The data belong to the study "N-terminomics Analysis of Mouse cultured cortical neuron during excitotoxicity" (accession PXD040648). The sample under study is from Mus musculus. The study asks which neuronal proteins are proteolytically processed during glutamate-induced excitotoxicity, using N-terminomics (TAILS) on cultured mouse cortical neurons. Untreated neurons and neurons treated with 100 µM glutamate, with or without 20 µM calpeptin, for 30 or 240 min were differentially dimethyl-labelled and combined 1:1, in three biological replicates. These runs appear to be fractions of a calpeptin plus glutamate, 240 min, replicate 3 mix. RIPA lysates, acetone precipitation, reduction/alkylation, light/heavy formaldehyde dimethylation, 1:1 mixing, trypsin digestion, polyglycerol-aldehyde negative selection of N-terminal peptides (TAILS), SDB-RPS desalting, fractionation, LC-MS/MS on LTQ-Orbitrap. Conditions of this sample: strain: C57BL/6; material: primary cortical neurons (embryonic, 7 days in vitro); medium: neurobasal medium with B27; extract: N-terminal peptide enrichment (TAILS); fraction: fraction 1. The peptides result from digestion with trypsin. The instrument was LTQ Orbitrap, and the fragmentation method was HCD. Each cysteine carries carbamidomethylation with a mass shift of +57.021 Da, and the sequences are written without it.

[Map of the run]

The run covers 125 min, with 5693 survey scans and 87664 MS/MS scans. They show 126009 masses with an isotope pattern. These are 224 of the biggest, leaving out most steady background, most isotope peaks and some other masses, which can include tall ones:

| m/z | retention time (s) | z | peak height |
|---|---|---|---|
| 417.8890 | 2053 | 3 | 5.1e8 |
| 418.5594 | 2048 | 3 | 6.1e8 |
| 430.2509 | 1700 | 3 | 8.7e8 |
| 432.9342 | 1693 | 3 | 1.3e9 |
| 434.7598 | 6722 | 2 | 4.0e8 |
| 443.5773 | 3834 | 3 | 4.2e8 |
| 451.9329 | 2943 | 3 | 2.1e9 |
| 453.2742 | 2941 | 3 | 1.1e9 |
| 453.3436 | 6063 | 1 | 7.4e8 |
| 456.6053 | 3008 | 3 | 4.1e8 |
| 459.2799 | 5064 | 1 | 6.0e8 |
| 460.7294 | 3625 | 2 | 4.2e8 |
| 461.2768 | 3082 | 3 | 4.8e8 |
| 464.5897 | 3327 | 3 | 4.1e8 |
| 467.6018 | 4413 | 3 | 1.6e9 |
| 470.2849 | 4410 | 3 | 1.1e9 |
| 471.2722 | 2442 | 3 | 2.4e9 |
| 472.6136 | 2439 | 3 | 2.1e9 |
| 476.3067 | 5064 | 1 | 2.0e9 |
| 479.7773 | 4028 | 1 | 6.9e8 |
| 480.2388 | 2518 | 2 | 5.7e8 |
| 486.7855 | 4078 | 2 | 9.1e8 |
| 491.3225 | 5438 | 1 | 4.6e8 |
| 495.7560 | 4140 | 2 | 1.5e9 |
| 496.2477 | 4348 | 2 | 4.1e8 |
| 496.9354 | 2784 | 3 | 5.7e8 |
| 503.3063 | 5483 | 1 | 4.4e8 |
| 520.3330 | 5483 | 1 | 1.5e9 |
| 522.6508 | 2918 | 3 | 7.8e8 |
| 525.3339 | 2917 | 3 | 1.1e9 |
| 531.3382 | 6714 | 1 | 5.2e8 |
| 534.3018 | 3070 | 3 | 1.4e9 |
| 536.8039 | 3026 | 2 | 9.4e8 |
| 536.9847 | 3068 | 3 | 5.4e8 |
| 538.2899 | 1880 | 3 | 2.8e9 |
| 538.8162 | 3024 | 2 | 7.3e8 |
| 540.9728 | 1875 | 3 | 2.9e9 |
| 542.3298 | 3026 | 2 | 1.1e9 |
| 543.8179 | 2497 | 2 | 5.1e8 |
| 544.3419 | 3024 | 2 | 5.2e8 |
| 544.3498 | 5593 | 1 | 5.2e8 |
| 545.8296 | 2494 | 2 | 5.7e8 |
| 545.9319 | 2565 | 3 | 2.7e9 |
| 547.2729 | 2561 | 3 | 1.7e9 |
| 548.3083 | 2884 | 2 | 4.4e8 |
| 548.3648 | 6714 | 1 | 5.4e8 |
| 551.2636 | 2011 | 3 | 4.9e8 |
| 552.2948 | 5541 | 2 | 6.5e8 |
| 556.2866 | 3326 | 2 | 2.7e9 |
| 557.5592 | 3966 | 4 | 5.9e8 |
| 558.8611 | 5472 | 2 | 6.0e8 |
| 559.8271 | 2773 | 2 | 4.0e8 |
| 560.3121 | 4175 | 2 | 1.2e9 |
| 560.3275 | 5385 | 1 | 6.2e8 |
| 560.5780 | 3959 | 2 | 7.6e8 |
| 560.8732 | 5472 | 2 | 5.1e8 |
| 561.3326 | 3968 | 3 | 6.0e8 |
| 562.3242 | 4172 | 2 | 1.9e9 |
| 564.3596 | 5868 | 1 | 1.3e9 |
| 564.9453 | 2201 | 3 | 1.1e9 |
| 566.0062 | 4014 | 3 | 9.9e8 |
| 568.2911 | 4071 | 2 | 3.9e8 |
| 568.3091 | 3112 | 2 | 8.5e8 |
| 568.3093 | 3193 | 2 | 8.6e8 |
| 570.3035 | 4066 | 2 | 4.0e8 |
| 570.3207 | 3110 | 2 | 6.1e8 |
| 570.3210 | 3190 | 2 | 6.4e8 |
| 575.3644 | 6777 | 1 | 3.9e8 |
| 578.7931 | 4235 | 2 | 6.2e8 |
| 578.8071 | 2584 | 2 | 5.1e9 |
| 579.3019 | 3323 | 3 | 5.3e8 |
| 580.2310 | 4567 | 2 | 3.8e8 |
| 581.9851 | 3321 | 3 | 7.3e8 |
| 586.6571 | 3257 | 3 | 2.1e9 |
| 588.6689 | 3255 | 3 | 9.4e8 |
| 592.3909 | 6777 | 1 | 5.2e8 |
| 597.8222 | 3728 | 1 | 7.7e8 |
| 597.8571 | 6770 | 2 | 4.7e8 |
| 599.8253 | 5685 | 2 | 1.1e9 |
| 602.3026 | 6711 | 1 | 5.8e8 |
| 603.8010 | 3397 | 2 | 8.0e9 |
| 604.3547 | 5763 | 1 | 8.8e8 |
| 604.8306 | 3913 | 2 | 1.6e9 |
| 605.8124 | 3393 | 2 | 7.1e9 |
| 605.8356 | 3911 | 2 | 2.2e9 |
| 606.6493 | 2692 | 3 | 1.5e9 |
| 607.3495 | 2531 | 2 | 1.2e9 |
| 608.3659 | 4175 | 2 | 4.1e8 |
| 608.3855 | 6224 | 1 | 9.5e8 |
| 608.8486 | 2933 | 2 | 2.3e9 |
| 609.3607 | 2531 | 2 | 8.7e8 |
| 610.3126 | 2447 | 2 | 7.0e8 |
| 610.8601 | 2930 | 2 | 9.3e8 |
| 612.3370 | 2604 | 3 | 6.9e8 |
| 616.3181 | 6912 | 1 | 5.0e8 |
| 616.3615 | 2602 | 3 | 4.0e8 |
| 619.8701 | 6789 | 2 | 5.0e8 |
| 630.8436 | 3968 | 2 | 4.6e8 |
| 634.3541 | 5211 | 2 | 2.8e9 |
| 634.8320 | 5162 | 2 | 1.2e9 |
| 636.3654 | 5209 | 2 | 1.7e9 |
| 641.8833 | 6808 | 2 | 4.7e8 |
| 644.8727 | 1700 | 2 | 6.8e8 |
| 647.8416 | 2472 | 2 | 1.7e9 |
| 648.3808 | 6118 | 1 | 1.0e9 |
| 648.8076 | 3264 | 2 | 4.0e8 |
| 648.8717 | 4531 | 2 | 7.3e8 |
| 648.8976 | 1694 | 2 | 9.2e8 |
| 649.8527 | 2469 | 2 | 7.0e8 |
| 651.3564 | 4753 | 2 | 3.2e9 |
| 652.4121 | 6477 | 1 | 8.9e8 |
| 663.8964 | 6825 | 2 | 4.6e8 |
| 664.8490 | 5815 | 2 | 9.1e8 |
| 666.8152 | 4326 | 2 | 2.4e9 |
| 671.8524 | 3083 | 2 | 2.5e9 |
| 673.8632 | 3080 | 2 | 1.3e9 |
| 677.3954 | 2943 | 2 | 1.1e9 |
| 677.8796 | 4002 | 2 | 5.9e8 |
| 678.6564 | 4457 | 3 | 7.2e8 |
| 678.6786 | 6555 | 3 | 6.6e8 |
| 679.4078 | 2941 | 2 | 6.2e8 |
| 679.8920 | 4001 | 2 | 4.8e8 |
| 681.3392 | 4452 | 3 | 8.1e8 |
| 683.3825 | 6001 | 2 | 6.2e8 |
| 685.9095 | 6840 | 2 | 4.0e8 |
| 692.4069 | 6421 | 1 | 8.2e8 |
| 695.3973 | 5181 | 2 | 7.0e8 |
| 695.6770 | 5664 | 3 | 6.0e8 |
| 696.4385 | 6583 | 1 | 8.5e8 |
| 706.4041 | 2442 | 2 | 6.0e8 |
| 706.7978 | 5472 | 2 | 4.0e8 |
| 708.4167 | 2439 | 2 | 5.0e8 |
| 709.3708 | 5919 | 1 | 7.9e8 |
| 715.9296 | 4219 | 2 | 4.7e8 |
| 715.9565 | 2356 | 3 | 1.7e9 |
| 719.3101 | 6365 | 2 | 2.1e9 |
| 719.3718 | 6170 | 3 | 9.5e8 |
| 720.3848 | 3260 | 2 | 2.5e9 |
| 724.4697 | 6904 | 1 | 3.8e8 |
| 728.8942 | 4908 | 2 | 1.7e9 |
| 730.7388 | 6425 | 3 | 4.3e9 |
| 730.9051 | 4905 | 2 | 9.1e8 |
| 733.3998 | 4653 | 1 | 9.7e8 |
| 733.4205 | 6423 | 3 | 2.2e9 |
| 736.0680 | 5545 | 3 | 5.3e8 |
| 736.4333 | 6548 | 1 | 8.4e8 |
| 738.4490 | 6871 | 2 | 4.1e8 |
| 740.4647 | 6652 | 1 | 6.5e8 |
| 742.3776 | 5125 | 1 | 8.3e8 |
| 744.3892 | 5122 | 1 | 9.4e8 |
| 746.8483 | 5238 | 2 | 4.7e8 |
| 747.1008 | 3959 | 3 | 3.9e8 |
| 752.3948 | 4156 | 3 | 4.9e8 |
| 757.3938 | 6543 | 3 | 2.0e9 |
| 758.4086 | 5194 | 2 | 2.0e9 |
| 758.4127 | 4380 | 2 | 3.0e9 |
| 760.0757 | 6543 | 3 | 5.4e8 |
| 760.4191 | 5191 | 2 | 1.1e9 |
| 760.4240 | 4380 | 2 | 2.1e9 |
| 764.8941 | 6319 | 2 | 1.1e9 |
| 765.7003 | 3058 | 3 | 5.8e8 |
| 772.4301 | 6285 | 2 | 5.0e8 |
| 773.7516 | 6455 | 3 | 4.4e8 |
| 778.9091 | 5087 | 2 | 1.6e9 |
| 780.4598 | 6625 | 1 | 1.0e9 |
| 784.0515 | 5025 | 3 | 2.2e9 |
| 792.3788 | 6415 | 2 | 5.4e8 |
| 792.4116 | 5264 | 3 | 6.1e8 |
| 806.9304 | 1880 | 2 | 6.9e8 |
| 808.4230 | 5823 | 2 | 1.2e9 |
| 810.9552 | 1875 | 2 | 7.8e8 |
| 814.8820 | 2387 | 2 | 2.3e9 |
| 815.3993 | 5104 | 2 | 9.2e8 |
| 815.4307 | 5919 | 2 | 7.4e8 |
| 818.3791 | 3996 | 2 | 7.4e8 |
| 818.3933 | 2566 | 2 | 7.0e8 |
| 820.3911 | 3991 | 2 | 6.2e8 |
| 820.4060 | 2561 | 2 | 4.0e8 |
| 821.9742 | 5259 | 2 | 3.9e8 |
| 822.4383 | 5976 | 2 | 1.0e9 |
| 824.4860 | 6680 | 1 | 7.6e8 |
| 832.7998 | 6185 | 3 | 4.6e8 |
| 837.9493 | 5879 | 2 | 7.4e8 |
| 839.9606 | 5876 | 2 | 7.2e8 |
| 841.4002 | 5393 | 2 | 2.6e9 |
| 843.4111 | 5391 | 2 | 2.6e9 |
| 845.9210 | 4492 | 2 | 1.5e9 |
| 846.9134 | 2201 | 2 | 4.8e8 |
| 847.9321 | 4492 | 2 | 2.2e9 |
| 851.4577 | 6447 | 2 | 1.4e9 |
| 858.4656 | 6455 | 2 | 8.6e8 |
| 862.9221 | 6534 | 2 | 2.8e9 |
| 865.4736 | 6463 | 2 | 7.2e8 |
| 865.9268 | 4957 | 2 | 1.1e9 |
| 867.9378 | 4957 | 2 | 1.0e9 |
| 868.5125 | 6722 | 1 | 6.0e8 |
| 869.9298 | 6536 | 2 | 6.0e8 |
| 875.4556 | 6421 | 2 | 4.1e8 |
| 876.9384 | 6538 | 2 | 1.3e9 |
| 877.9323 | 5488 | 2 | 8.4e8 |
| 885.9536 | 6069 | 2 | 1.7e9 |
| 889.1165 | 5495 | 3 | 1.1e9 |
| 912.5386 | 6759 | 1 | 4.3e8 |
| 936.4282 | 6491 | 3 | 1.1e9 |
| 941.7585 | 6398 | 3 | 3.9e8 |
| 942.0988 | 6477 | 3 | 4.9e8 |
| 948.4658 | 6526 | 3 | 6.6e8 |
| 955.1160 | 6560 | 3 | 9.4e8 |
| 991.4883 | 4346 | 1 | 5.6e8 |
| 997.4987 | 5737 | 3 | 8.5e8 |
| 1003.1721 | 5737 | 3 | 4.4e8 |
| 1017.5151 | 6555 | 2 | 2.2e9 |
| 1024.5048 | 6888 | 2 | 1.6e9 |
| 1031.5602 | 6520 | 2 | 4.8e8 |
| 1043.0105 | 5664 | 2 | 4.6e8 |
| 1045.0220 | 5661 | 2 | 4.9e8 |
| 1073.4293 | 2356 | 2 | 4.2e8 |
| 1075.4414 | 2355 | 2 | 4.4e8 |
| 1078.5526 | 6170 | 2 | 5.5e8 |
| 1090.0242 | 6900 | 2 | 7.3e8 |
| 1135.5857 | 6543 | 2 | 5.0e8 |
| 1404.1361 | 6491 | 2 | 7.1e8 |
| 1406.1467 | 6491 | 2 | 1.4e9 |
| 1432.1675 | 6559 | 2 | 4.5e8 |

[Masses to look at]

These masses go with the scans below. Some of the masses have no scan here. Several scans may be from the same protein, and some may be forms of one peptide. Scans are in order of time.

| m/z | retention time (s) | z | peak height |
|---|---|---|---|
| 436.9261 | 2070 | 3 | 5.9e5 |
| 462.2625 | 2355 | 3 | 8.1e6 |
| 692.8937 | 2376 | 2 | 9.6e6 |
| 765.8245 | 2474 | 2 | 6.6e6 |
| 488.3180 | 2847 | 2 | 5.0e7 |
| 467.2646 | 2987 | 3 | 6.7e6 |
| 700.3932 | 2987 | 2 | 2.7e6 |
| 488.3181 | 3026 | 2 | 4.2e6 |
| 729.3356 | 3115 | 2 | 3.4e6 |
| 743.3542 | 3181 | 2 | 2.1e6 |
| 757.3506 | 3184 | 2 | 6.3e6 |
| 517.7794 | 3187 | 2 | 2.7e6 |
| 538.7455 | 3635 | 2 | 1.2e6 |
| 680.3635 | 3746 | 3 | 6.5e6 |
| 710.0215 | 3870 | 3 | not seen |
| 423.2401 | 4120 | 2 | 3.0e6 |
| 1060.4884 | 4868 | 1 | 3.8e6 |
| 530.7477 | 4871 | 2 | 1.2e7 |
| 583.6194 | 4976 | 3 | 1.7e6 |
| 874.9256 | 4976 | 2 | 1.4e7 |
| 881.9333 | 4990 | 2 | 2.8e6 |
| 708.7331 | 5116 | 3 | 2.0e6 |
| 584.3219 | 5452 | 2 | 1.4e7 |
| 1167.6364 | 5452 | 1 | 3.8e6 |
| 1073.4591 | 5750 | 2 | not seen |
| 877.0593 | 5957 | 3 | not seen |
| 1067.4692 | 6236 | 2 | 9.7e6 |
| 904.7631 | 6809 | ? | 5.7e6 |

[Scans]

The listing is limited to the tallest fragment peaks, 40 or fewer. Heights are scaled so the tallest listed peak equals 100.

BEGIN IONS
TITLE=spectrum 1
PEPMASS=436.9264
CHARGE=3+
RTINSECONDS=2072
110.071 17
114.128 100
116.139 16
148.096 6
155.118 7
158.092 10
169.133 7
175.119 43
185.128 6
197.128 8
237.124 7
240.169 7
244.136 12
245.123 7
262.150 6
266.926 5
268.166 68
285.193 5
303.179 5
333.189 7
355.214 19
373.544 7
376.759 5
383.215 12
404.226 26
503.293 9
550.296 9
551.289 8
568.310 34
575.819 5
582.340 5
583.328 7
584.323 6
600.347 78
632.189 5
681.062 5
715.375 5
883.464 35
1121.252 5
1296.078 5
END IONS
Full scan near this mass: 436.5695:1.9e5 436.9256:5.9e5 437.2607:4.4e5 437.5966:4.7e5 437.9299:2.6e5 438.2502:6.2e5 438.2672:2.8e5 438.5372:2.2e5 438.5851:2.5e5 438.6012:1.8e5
Leading candidate: [Dimethyl]-LQK[Dimethyl]PADPVAASR
Confidence in the match: good
Annotated peaks: 114.128: a1; 158.092: y1-NH3; 169.133: internal PV-CO; 175.119: y1; 197.128: internal PV; 245.123: y2-NH3; 262.150: y2; 268.166: internal PVA; 285.193: internal QK[Dimethyl]; 333.189: y3; 355.214: b6^2; 404.226: y4; 503.293: y5; 575.819: y11-NH3^2; 582.340: y6-H2O; 584.323: y11^2; 600.347: y6; 715.375: y7; 883.464: y9

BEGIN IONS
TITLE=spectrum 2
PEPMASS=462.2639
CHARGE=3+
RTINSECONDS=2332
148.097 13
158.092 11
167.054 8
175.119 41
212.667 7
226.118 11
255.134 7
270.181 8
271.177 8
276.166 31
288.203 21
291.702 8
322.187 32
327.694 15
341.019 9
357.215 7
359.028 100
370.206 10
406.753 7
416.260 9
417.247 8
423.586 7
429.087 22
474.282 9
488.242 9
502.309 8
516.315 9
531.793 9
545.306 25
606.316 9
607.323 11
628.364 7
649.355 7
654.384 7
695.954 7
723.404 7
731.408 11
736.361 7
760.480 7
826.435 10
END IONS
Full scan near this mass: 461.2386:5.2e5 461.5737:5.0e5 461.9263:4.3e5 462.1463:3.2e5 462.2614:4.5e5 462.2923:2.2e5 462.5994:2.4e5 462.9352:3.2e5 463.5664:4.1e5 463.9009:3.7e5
Leading candidate: [Dimethyl]-APK[Dimethyl]VSDSVEQLR
Confidence in the match: good
Annotated peaks: 158.092: y1-NH3; 175.119: y1; 270.181: b5^2; 271.177: y2-NH3; 288.203: y2; 327.694: b6^2; 416.260: y3; 545.306: y4; 654.384: b6; 723.404: b7-H2O; 731.408: y6

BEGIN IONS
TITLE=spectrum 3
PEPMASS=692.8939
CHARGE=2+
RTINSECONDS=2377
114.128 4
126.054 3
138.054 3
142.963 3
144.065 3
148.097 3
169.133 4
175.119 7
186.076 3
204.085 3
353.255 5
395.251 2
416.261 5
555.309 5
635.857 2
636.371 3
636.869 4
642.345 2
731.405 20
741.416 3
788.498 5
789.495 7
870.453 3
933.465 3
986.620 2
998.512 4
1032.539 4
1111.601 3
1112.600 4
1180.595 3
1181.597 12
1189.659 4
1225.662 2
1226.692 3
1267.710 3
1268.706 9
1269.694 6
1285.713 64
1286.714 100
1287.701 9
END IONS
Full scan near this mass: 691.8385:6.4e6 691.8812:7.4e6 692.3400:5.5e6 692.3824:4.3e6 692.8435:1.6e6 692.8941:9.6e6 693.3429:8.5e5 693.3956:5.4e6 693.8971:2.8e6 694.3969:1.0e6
The same neutral mass as scan 2, in a different charge state. Shared peaks include that scan's y1, y3 and y6.
Leading candidate: [Dimethyl]-APK[Dimethyl]VSDSVEQLR
Confidence in the match: good
Annotated peaks: 169.133: a2; 175.119: y1; 353.255: b3; 416.261: y3; 636.371: b6-H2O; 642.345: internal PK[Dimethyl]VSDS; 731.405: y6; 741.416: b7; 933.465: y8; 1032.539: y9; 1267.710: y11-H2O; 1285.713: y11; 1286.714: y11 13C

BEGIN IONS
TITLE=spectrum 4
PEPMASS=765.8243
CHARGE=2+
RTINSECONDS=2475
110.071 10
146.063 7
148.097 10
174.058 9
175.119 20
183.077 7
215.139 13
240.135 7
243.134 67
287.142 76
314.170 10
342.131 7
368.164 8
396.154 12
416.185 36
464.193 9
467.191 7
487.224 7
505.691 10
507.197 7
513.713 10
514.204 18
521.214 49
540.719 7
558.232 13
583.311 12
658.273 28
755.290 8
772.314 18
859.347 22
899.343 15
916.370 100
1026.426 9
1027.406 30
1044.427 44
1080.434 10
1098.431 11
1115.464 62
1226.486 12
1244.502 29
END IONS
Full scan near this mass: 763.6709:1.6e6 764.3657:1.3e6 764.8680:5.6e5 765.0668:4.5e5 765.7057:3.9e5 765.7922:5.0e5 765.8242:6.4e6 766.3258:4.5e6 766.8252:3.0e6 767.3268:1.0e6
Leading candidate: [Acetyl]-MLEAQGSNHGCER
Confidence in the match: firm
Annotated peaks: 110.071: Imm-H; 146.063: a1; 174.058: b1; 175.119: y1; 215.139: internal LE-CO; 243.134: internal LE; 287.142: b2; 314.170: internal LEA; 416.185: b3; 464.193: y3; 487.224: b4; 513.713: y9-H2O^2; 514.204: y9-NH3^2; 521.214: y4; 558.232: y10^2; 658.273: y5; 755.290: y6-NH3; 772.314: y6; 859.347: y7; 899.343: y8-NH3; 916.370: y8; 1026.426: y9-H2O; 1027.406: y9-NH3; 1044.427: y9; 1098.431: y10-NH3; 1115.464: y10; 1226.486: y11-H2O; 1244.502: y11

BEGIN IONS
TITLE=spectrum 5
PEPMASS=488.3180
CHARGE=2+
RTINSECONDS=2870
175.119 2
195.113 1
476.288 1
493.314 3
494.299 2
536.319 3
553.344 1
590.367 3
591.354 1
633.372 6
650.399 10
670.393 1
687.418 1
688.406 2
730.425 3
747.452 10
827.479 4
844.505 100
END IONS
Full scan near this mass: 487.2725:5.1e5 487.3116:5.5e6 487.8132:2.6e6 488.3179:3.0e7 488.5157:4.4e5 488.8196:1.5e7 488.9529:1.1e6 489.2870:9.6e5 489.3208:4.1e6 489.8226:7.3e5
Leading candidate: [Dimethyl:2H(4)]-VPPPPPIAR
Confidence in the match: good
Annotated peaks: 175.119: y1; 195.113: internal PP; 476.288: internal PPPIA; 536.319: y5-NH3; 553.344: y5; 633.372: y6-NH3; 650.399: y6; 730.425: y7-NH3; 747.452: y7; 827.479: y8-NH3; 844.505: y8

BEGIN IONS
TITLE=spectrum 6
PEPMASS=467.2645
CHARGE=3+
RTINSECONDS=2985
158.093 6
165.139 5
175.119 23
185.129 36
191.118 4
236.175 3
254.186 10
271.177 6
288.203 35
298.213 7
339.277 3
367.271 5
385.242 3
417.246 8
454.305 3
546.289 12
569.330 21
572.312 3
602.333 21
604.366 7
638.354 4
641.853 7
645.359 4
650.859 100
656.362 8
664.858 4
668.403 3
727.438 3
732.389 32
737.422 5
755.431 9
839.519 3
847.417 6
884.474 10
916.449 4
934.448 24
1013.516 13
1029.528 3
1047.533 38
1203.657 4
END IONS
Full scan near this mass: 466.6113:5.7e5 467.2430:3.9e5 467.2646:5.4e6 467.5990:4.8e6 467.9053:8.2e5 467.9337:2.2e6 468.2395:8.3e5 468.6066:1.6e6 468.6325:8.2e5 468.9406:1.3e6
Leading candidate: [Dimethyl]-APK[Dimethyl]LSDSVEELR
Confidence in the match: good
Annotated peaks: 158.093: y1-NH3; 175.119: y1; 254.186: internal PK[Dimethyl]; 271.177: y2-NH3; 288.203: y2; 367.271: internal PK[Dimethyl]L; 417.246: y3; 454.305: internal PK[Dimethyl]LS; 546.289: y4; 569.330: internal PK[Dimethyl]LSD; 602.333: y10^2; 641.853: y11-H2O^2; 645.359: y5; 650.859: y11^2; 656.362: internal PK[Dimethyl]LSDS; 668.403: b6; 727.438: a7; 732.389: y6; 737.422: b7-H2O; 755.431: b7; 847.417: y7; 934.448: y8; 1029.528: y9-H2O; 1047.533: y9; 1203.657: y10

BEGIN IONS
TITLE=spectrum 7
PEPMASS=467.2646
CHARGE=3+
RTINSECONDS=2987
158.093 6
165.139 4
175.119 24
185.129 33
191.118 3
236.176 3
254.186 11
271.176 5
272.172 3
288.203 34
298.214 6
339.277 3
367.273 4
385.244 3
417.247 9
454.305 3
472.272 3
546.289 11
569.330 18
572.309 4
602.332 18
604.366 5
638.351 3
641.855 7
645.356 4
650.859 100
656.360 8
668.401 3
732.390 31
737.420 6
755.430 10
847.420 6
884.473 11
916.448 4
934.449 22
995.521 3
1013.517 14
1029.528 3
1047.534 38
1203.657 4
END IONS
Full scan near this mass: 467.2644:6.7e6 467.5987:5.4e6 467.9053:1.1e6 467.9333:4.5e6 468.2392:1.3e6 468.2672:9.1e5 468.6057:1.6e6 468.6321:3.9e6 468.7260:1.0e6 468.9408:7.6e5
The same precursor as scan 6 and at about the same time. The peaks in common include scan 6's y5, y6, y7, y8, y9, y10, y10^2 and y11^2.
Leading candidate: [Dimethyl]-APK[Dimethyl]LSDSVEELR
Confidence in the match: good
Annotated peaks: 158.093: y1-NH3; 175.119: y1; 254.186: internal PK[Dimethyl]; 271.176: y2-NH3; 288.203: y2; 367.273: internal PK[Dimethyl]L; 417.247: y3; 454.305: internal PK[Dimethyl]LS; 546.289: y4; 569.330: internal PK[Dimethyl]LSD; 602.332: y10^2; 641.855: y11-H2O^2; 645.356: y5; 650.859: y11^2; 656.360: internal PK[Dimethyl]LSDS; 668.401: b6; 732.390: y6; 737.420: b7-H2O; 755.430: b7; 847.420: y7; 934.449: y8; 1029.528: y9-H2O; 1047.534: y9; 1203.657: y10

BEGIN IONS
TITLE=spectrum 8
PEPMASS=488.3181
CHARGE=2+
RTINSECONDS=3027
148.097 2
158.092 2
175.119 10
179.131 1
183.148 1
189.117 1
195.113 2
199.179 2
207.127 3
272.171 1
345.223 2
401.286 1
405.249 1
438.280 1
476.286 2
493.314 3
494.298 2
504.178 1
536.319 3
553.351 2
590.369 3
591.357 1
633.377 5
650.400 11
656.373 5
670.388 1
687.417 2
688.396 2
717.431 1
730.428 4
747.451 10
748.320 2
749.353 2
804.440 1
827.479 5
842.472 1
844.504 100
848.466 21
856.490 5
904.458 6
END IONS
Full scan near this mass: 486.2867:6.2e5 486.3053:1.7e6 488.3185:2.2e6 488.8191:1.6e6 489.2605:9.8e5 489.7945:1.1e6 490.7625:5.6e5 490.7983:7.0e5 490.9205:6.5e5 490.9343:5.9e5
The same precursor as scan 5, but 3 min later. Shared peaks include that scan's y1, y5, y6, y7 and y8.
Leading candidate: [Dimethyl:2H(4)]-VPPPPPIAR
Confidence in the match: good
Annotated peaks: 158.092: y1-NH3; 175.119: y1; 195.113: internal PP; 405.249: internal PPPI; 438.280: y4-H2O; 476.286: internal PPPIA; 536.319: y5-NH3; 553.351: y5; 633.377: y6-NH3; 650.400: y6; 730.428: y7-NH3; 747.451: y7; 827.479: y8-NH3; 844.504: y8

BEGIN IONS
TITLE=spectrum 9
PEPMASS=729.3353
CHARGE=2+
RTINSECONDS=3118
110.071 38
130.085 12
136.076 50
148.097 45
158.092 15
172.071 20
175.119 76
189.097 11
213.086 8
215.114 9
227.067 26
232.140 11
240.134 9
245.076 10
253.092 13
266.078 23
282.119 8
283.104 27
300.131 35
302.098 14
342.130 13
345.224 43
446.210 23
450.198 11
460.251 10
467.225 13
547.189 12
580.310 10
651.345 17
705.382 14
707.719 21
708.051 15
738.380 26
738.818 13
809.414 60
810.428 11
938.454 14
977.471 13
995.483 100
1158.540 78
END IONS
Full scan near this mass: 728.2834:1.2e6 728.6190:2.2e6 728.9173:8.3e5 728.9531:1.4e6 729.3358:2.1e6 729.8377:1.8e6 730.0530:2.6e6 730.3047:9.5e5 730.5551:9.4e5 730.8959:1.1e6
Leading candidate: NGQYGEASALYER
Confidence in the match: firm
Annotated peaks: 136.076: Imm-Y; 158.092: y1-NH3; 172.071: b2; 175.119: y1; 282.119: b3-H2O; 283.104: b3-NH3; 300.131: b3; 450.198: y3-NH3; 467.225: y3; 580.310: y4; 651.345: y5; 738.380: y6; 809.414: y7; 938.454: y8; 977.471: y9-H2O; 995.483: y9; 1158.540: y10

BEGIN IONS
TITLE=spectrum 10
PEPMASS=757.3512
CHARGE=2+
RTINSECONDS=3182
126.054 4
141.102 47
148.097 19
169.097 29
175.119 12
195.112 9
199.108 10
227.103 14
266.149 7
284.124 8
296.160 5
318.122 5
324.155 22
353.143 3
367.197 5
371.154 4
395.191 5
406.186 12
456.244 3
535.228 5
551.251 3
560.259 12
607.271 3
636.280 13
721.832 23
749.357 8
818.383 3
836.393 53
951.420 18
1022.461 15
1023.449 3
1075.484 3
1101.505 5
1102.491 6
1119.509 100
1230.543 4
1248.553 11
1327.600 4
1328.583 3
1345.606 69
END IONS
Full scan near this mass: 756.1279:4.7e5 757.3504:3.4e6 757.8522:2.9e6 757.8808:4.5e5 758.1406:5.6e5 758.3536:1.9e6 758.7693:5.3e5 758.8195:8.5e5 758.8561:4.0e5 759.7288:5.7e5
Leading candidate: APPEPADSLTEACR
Confidence in the match: firm
Annotated peaks: 141.102: a2; 169.097: b2; 175.119: y1; 195.112: internal PP; 199.108: internal PE-CO; 227.103: internal PE; 266.149: b3; 284.124: internal PAD; 318.122: y2-NH3; 324.155: internal PPE; 367.197: a4; 371.154: internal PADS; 395.191: b4; 406.186: y3; 535.228: y4; 551.251: y10-H2O^2; 560.259: y10^2; 607.271: internal PPEPAD; 636.280: y5; 721.832: y13^2; 749.357: y6; 818.383: y7-H2O; 836.393: y7; 951.420: y8; 1022.461: y9; 1101.505: y10-H2O; 1102.491: y10-NH3; 1119.509: y10; 1230.543: y11-H2O; 1248.553: y11; 1327.600: y12-H2O; 1328.583: y12-NH3; 1345.606: y12

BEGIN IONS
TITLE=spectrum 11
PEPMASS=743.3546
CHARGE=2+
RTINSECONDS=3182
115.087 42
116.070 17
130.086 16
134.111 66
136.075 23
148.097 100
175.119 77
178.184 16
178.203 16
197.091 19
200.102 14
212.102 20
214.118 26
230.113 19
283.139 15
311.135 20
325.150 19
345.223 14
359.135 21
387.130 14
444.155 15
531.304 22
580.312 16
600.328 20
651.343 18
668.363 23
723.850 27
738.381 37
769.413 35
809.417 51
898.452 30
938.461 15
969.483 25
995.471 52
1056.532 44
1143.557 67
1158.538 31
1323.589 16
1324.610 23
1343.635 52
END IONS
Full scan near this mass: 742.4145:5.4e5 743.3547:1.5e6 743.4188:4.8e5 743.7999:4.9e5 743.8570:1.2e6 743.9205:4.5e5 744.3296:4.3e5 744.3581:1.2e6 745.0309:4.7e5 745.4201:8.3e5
Against scan 9, this peptide measures about 28.04 Da heavier. Recurring here: scan 9's y1, y4, y5, y6, y7, y8, y9 and y10.
Leading candidate: [Dimethyl]-NGQYGEASALYER
Confidence in the match: good
Annotated peaks: 115.087: a1; 136.075: Imm-Y; 175.119: y1; 200.102: b2; 212.102: internal ASA-H2O; 230.113: internal ASA; 311.135: b3-NH3; 580.312: y4; 651.343: y5; 738.381: y6; 809.417: y7; 938.461: y8; 995.471: y9; 1158.538: y10; 1343.635: y12

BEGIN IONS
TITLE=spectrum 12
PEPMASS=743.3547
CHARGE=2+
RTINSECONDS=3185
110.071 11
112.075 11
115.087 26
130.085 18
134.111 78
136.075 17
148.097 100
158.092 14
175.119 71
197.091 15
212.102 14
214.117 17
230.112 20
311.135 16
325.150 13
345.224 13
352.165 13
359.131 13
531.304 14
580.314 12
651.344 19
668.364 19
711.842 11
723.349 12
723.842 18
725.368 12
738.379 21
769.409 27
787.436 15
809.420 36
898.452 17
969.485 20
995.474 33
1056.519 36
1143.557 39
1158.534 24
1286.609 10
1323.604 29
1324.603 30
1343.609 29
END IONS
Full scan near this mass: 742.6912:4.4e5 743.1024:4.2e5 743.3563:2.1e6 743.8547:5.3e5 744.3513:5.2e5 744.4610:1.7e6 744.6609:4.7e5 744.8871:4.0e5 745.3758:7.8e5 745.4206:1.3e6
Same precursor as scan 11 and at about the same time. Shared peaks include that scan's y1, y4, y5, y6, y7, y9, y10 and y12.
Leading candidate: [Dimethyl]-NGQYGEASALYER
Confidence in the match: good
Annotated peaks: 115.087: a1; 136.075: Imm-Y; 158.092: y1-NH3; 175.119: y1; 212.102: internal ASA-H2O; 230.112: internal ASA; 311.135: b3-NH3; 580.314: y4; 651.344: y5; 738.379: y6; 809.420: y7; 995.474: y9; 1158.534: y10; 1286.609: y11; 1343.609: y12

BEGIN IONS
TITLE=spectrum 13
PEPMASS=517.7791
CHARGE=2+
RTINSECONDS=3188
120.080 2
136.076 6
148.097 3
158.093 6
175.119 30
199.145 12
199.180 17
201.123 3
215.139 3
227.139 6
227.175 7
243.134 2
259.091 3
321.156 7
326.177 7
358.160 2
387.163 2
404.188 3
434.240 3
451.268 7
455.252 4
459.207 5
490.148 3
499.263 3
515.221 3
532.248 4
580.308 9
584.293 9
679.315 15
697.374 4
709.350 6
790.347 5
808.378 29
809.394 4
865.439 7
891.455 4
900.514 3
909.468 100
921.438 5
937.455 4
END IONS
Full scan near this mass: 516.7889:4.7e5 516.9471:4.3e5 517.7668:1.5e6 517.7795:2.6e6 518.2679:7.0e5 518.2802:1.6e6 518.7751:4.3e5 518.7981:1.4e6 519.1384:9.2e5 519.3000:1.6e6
Leading candidate: [Dimethyl]-PTVEELYR
Confidence in the match: good
Annotated peaks: 136.076: Imm-Y; 158.093: y1-NH3; 175.119: y1; 199.145: a2; 201.123: internal TV; 215.139: internal EL-CO; 227.139: b2; 243.134: internal EL; 259.091: internal EE; 321.156: y2-NH3; 358.160: internal VEE; 434.240: y3-NH3; 451.268: y3; 455.252: b4; 459.207: internal TVEE; 580.308: y4; 584.293: b5; 697.374: b6; 709.350: y5; 891.455: y7-H2O; 909.468: y7

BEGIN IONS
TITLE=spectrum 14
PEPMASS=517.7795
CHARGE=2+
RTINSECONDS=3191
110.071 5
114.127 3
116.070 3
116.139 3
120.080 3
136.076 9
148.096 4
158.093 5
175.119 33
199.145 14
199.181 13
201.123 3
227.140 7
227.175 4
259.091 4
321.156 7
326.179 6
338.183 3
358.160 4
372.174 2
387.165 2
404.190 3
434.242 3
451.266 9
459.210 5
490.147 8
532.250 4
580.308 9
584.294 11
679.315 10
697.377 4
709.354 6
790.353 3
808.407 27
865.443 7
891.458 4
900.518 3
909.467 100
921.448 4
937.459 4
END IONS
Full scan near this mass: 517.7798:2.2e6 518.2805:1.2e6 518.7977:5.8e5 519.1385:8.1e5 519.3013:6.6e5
Same precursor as scan 13 and at about the same time. Recurring here: scan 13's b2, b5, b6, y1, y3, y4, y5 and y7.
Leading candidate: [Dimethyl]-PTVEELYR
Confidence in the match: good
Annotated peaks: 136.076: Imm-Y; 158.093: y1-NH3; 175.119: y1; 199.145: a2; 201.123: internal TV; 227.140: b2; 259.091: internal EE; 321.156: y2-NH3; 338.183: y2; 358.160: internal VEE; 372.174: internal EEL; 434.242: y3-NH3; 451.266: y3; 459.210: internal TVEE; 580.308: y4; 584.294: b5; 697.377: b6; 709.354: y5; 891.458: y7-H2O; 909.467: y7

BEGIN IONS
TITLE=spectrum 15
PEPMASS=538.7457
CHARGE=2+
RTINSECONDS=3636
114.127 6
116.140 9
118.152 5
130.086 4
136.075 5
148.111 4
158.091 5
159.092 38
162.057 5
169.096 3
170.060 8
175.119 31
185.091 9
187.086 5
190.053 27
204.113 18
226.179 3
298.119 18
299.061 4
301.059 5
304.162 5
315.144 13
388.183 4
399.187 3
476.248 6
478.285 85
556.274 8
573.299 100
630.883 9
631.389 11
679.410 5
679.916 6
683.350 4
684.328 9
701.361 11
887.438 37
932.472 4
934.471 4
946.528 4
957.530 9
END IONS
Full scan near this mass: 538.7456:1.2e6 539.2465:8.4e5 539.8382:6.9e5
Leading candidate: [Acetyl]-M[Oxidation]WQPATER
Confidence in the match: firm
Annotated peaks: 158.091: y1-NH3; 159.092: Imm-W; 162.057: a1; 169.096: internal PA; 175.119: y1; 190.053: b1; 304.162: y2; 315.144: internal WQ; 388.183: y3-NH3; 399.187: internal PATE; 476.248: y4; 556.274: y5-NH3; 573.299: y5; 683.350: y6-H2O; 684.328: y6-NH3; 701.361: y6; 887.438: y7

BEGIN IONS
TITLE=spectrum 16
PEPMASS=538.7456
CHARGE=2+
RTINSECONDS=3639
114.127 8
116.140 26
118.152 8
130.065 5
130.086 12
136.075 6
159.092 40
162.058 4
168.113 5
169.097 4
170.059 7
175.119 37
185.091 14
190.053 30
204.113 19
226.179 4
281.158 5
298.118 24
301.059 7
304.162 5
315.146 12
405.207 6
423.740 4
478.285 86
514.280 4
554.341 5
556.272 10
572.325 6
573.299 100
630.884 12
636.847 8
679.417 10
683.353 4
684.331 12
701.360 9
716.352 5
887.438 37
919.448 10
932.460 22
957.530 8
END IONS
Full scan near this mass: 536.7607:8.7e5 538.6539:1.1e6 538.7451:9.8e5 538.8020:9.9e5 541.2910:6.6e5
The same precursor as scan 15 and at about the same time. Recurring here: that scan's b1, y1, y2, y5, y6 and y7.
Leading candidate: [Acetyl]-M[Oxidation]WQPATER
Confidence in the match: firm
Annotated peaks: 159.092: Imm-W; 162.058: a1; 169.097: internal PA; 175.119: y1; 190.053: b1; 304.162: y2; 315.146: internal WQ; 405.207: y3; 556.272: y5-NH3; 573.299: y5; 683.353: y6-H2O; 684.331: y6-NH3; 701.360: y6; 887.438: y7

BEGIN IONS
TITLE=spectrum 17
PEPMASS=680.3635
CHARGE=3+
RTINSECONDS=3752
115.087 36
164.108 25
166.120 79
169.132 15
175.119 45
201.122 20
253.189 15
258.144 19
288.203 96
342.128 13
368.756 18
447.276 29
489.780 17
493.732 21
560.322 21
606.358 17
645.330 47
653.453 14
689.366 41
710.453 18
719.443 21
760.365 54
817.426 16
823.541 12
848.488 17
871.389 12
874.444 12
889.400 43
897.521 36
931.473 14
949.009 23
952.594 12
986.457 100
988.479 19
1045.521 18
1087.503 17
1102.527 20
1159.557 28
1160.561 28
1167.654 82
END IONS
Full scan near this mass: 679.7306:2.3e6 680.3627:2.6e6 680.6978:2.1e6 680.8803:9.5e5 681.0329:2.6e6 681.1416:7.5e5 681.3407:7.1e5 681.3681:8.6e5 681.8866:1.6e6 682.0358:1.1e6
Leading candidate: [Dimethyl]-NILK[Dimethyl]QGIETPEDQNDLR
Confidence in the match: good
Annotated peaks: 115.087: a1; 175.119: y1; 288.203: y2; 342.128: internal PED; 493.732: y8^2; 645.330: y5; 689.366: b12-NH3^2; 710.453: b6; 760.365: y6; 823.541: b7; 871.389: y7-H2O; 889.400: y7; 949.009: y16^2; 952.594: b8; 986.457: y8; 1087.503: y9

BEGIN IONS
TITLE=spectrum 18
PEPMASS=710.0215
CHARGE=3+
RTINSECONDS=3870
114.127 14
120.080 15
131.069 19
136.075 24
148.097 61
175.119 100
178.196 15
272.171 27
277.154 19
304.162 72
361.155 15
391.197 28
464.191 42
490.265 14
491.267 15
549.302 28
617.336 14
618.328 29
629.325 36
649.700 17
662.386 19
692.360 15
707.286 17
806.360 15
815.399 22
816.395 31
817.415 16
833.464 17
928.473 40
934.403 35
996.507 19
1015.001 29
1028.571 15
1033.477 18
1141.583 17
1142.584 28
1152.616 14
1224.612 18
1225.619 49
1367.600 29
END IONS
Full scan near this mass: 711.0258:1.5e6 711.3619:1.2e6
Leading candidate: [Dimethyl]-AAAYSK[Dimethyl]LGNYVGAVQDCER
Confidence in the match: good
Annotated peaks: 136.075: Imm-Y; 175.119: y1; 304.162: y2; 391.197: internal YVGA; 464.191: y3; 617.336: b12-H2O^2; 707.286: y5; 806.360: y6; 934.403: y8; 1015.001: y18^2; 1033.477: y9; 1367.600: y12

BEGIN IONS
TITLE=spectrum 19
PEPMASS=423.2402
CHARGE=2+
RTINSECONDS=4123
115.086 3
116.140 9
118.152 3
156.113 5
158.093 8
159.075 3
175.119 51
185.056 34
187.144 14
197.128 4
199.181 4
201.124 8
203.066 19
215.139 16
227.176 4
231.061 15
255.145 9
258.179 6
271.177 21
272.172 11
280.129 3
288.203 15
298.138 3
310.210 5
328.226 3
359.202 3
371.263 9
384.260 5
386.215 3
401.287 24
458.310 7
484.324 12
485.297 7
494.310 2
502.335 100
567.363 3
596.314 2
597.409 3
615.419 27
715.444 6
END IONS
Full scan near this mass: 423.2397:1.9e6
Leading candidate: DDITLLR
Confidence in the match: firm
Annotated peaks: 158.093: y1-NH3; 175.119: y1; 187.144: internal IT-CO; 197.128: internal IT-H2O; 199.181: internal LL-CO; 203.066: a2; 215.139: internal IT; 227.176: internal LL; 231.061: b2; 271.177: y2-NH3; 288.203: y2; 310.210: internal ITL-H2O; 328.226: internal ITL; 384.260: y3-NH3; 401.287: y3; 484.324: y4-H2O; 502.335: y4; 597.409: y5-H2O; 615.419: y5

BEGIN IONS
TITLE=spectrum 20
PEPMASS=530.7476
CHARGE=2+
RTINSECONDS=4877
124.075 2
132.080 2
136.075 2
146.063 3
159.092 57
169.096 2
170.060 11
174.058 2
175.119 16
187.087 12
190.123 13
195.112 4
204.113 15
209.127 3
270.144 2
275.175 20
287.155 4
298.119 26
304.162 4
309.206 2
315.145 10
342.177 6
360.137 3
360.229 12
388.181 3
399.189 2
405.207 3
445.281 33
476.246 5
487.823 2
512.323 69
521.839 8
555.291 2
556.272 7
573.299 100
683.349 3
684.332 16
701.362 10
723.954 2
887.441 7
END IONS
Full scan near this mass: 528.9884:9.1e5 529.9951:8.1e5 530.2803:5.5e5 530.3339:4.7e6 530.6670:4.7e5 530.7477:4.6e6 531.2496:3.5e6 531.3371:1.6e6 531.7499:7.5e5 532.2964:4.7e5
Compared with scan 16, this peptide measures about 16.00 Da lighter. The peaks in common include that scan's y1, y2, y3, y5, y6 and y7. Shifted by that mass: that scan's b1 to 174.058.
Leading candidate: [Acetyl]-MWQPATER
Confidence in the match: firm
Annotated peaks: 146.063: a1; 159.092: Imm-W; 169.096: internal PA; 174.058: b1; 175.119: y1; 270.144: internal PAT; 287.155: y5^2; 304.162: y2; 315.145: internal WQ; 342.177: y6-H2O^2; 360.137: b2; 388.181: y3-NH3; 399.189: internal PATE; 405.207: y3; 476.246: y4; 555.291: y5-H2O; 556.272: y5-NH3; 573.299: y5; 683.349: y6-H2O; 684.332: y6-NH3; 701.362: y6; 887.441: y7

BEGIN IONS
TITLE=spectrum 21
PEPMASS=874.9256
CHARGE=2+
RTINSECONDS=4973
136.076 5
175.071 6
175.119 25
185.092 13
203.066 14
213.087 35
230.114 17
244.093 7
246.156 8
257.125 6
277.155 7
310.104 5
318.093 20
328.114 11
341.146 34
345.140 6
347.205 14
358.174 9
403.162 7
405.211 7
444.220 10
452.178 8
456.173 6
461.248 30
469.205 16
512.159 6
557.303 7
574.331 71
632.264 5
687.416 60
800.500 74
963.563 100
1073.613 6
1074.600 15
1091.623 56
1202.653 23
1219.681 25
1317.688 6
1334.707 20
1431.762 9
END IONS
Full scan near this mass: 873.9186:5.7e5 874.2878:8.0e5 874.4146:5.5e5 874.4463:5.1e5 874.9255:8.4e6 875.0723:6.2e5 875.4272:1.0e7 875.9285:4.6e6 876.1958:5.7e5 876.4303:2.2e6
Leading candidate: SDDPDQQYLILNTAR
Confidence in the match: firm
Annotated peaks: 136.076: Imm-Y; 175.071: a2; 175.119: y1; 185.092: internal DP-CO; 203.066: b2; 213.087: internal DP; 244.093: internal DQ; 246.156: y2; 257.125: internal QQ; 277.155: internal YL; 318.093: b3; 328.114: internal DDP; 341.146: internal PDQ; 347.205: y3; 405.211: internal QYL; 444.220: y4-NH3; 456.173: internal DPDQ; 461.248: y4; 469.205: internal PDQQ; 512.159: b5-H2O; 557.303: y5-NH3; 574.331: y5; 632.264: internal PDQQY; 687.416: y6; 800.500: y7; 963.563: y8; 1073.613: y9-H2O; 1074.600: y9-NH3; 1091.623: y9; 1202.653: y10-NH3; 1219.681: y10; 1317.688: y11-NH3; 1334.707: y11; 1431.762: y12

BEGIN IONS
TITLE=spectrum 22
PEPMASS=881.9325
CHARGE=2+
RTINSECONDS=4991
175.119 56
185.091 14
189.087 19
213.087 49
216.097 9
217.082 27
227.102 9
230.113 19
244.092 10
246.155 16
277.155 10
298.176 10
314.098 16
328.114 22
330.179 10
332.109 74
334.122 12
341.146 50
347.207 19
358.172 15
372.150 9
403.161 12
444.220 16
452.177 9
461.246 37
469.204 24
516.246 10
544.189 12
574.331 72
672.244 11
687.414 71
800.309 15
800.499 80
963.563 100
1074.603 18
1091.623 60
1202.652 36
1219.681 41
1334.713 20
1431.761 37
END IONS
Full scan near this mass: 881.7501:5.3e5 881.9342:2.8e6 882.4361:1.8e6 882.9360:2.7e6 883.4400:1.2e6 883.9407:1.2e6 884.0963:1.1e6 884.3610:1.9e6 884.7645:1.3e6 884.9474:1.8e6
Leading candidate: no reliable match

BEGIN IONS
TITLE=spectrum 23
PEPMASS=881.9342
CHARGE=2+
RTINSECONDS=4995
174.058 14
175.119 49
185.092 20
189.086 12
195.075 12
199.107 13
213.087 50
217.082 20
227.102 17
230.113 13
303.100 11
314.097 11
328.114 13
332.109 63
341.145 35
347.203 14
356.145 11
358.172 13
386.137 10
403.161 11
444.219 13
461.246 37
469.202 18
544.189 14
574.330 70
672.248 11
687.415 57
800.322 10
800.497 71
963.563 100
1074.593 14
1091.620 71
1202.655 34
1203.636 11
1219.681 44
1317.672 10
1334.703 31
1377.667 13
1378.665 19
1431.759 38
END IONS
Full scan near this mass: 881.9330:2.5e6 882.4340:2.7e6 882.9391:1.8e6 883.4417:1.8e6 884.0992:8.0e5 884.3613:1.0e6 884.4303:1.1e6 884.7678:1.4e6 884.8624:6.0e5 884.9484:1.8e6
Leading candidate: unidentified

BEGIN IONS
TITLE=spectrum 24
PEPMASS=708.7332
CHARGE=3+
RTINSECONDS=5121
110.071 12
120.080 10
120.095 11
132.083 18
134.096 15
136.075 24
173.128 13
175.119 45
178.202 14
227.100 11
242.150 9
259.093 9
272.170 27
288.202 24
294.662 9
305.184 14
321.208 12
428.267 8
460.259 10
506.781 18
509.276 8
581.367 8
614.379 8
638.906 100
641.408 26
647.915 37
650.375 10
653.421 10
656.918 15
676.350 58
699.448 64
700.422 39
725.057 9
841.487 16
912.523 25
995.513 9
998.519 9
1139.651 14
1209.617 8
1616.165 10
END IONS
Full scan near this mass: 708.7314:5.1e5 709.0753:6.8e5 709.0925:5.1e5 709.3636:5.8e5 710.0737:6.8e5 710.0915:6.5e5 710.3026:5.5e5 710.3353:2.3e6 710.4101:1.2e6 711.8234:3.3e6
Leading candidate: [Dimethyl]-M[Oxidation]IAGQVLDINLAAEPK[Dimethyl]VNR
Confidence in the match: tentative
Annotated peaks: 175.119: y1; 321.208: y5^2; 641.408: y5; 650.375: y18^3; 841.487: y7; 912.523: y8; 1139.651: y10

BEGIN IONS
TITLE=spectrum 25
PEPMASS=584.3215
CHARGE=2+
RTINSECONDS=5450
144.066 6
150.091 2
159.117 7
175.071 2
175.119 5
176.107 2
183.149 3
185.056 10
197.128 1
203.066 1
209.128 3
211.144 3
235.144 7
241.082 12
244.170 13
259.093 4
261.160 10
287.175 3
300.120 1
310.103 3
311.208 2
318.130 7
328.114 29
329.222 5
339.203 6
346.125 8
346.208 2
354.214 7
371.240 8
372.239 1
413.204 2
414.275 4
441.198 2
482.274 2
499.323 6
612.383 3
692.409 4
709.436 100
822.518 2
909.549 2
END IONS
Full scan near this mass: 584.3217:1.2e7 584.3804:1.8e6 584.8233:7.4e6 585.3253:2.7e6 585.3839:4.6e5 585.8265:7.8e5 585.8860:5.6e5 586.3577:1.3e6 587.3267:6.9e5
Leading candidate: [Acetyl]-TDSIPLQPVR
Confidence in the match: firm
Annotated peaks: 144.066: b1; 175.071: internal DS-CO; 175.119: y1; 183.149: internal IP-CO; 185.056: internal DS-H2O; 197.128: internal PV; 203.066: internal DS; 211.144: internal IP; 241.082: b2-H2O; 259.093: b2; 318.130: a3; 328.114: b3-H2O; 339.203: internal PLQ; 346.125: b3; 354.214: y3-NH3; 371.240: y3; 413.204: internal DSIP; 441.198: b4-H2O; 482.274: y4-NH3; 612.383: y5; 692.409: y6-NH3; 709.436: y6; 822.518: y7; 909.549: y8

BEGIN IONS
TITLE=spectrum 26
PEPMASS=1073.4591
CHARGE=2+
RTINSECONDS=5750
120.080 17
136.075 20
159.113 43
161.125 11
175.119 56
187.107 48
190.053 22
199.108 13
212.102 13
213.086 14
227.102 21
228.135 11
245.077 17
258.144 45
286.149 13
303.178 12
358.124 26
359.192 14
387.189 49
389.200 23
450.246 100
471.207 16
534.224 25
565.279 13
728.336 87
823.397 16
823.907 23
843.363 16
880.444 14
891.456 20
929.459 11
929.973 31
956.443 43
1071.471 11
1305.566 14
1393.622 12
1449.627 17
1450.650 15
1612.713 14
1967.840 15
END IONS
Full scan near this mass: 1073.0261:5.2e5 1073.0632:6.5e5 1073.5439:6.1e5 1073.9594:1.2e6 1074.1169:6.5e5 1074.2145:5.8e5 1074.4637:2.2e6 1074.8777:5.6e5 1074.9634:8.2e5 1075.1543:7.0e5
Leading candidate: [Dimethyl]-SAAEM[Oxidation]YGSSFDLDYDFQR
Confidence in the match: good
Annotated peaks: 120.080: Imm-F; 136.075: Imm-Y; 159.113: a2; 175.119: y1; 187.107: b2; 258.144: b3; 286.149: y2-NH3; 303.178: y2; 359.192: a4; 387.189: b4; 450.246: y3; 534.224: b5; 565.279: y4; 728.336: y5; 843.363: y6; 956.443: y7; 1071.471: y8; 1305.566: y10; 1449.627: y12; 1612.713: y13

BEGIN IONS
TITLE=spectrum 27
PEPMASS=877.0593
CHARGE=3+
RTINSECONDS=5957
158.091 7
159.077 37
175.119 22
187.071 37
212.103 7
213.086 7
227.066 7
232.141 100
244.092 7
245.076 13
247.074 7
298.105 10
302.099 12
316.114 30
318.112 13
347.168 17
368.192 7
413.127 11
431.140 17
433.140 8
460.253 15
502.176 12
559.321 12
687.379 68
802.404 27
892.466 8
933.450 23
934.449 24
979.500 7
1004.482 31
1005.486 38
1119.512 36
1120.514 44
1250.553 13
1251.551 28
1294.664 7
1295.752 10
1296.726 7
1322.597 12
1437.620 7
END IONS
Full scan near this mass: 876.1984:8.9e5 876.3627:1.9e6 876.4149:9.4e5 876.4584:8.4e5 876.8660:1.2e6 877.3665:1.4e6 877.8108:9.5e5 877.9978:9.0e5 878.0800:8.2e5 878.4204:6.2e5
Leading candidate: unknown
Part of the spectrum fits: DAEDAMDAMDGAVLDGR, 2+, precursor 876.36. Ions: 175.119: y1; 187.071: b2; 232.141: y2; 316.114: b3; 347.168: y3; 431.140: b4; 460.253: y4; 502.176: b5; 559.321: y5; 687.379: y7; 802.404: y8; 933.450: y9; 1004.482: y10; 1119.512: y11; 1250.553: y12

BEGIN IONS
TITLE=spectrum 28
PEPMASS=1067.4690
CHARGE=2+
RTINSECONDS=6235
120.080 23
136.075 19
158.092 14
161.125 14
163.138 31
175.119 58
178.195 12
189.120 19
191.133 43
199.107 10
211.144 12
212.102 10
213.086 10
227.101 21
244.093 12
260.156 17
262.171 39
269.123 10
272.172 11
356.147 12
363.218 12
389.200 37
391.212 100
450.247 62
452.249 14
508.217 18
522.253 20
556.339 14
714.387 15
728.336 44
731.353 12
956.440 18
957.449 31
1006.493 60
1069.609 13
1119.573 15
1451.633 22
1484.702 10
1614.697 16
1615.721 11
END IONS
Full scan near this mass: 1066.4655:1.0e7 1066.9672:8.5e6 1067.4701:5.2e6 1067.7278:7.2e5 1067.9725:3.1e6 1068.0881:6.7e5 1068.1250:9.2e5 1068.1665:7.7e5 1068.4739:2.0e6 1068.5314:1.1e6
Leading candidate: [Dimethyl:2H(4)]-SAAEMYGSSFDLDYDFQR
Confidence in the match: tentative
Annotated peaks: 120.080: Imm-F; 136.075: Imm-Y; 158.092: y1-NH3; 163.138: a2; 175.119: y1; 191.133: b2; 262.171: b3; 363.218: a4; 391.212: b4; 450.247: y3; 522.253: b5; 728.336: y5; 956.440: y7

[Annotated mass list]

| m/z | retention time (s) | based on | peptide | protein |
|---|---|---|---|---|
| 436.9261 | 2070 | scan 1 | [Dimethyl]-LQK[Dimethyl]PADPVAASR | Zc3h4 |
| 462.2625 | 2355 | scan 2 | [Dimethyl]-APK[Dimethyl]VSDSVEQLR | Tomm34 |
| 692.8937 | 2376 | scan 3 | [Dimethyl]-APK[Dimethyl]VSDSVEQLR | Tomm34 |
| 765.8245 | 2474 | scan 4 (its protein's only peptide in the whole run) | [Acetyl]-MLEAQGSNHGCER | Dusp12 (rests on one peptide) |
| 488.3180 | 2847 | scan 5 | [Dimethyl:2H(4)]-VPPPPPIAR | Hnrnpc (or a close relative) |
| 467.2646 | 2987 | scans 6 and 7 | [Dimethyl]-APK[Dimethyl]LSDSVEELR | a variant or close relative of Tomm34 |
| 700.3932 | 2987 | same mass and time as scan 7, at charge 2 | [Dimethyl]-APK[Dimethyl]LSDSVEELR | a variant or close relative of Tomm34 |
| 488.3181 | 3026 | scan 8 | [Dimethyl:2H(4)]-VPPPPPIAR | Hnrnpc (or a close relative) |
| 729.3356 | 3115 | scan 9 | NGQYGEASALYER | Tomm34 |
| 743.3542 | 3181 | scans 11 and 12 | [Dimethyl]-NGQYGEASALYER | Tomm34 |
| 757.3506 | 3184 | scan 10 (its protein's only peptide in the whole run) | APPEPADSLTEACR | Hip1 (rests on one peptide) |
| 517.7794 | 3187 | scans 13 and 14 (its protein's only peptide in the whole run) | [Dimethyl]-PTVEELYR | Api5 (rests on one peptide) |
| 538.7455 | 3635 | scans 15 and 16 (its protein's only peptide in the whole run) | [Acetyl]-M[Oxidation]WQPATER | Pid1 (rests on one peptide) |
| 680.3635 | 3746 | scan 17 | [Dimethyl]-NILK[Dimethyl]QGIETPEDQNDLR | Sf1 |
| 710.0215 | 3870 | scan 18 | [Dimethyl]-AAAYSK[Dimethyl]LGNYVGAVQDCER | Sgta |
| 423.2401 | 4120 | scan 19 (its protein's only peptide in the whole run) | DDITLLR | Eea1 (rests on one peptide) |
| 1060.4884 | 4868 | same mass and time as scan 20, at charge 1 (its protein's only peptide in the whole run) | [Acetyl]-MWQPATER | Pid1 (rests on one peptide) |
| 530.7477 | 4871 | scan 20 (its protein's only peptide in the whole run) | [Acetyl]-MWQPATER | Pid1 (rests on one peptide) |
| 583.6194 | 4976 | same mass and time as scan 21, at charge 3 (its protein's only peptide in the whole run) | SDDPDQQYLILNTAR | Vps35 (rests on one peptide) |
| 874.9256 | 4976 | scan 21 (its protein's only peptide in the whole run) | SDDPDQQYLILNTAR | Vps35 (rests on one peptide) |
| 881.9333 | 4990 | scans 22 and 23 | unknown | - |
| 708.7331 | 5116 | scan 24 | [Dimethyl]-M[Oxidation]IAGQVLDINLAAEPK[Dimethyl]VNR (only a guess) | Hnrnpc (or a close relative), if the peptide is right |
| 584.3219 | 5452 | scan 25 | [Acetyl]-TDSIPLQPVR | Atp9a |
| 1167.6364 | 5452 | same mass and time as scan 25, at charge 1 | [Acetyl]-TDSIPLQPVR | Atp9a |
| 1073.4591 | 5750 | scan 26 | [Dimethyl]-SAAEM[Oxidation]YGSSFDLDYDFQR | Hnrnpc |
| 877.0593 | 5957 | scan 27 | unknown | - |
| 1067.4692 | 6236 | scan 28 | [Dimethyl:2H(4)]-SAAEMYGSSFDLDYDFQR (only a guess) | Hnrnpc, if the peptide is right |
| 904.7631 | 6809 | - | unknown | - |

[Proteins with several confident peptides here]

- Scans 2, 3, 6, 7, 9, 11 and 12: 3 peptides of Mitochondrial import receptor subunit TOM34 (Tomm34, Q9CYG7) or of its close relatives.
- Scans 5, 8 and 26: 2 peptides of Isoform C1 of Heterogeneous nuclear ribonucleoproteins C1/C2 (Hnrnpc, Q9Z204-2). These scans cover residues 100-117 and 130-138 of its 300 residues. 1 of the peptides could also come from a close relative. Scans 24 and 28 may belong here too.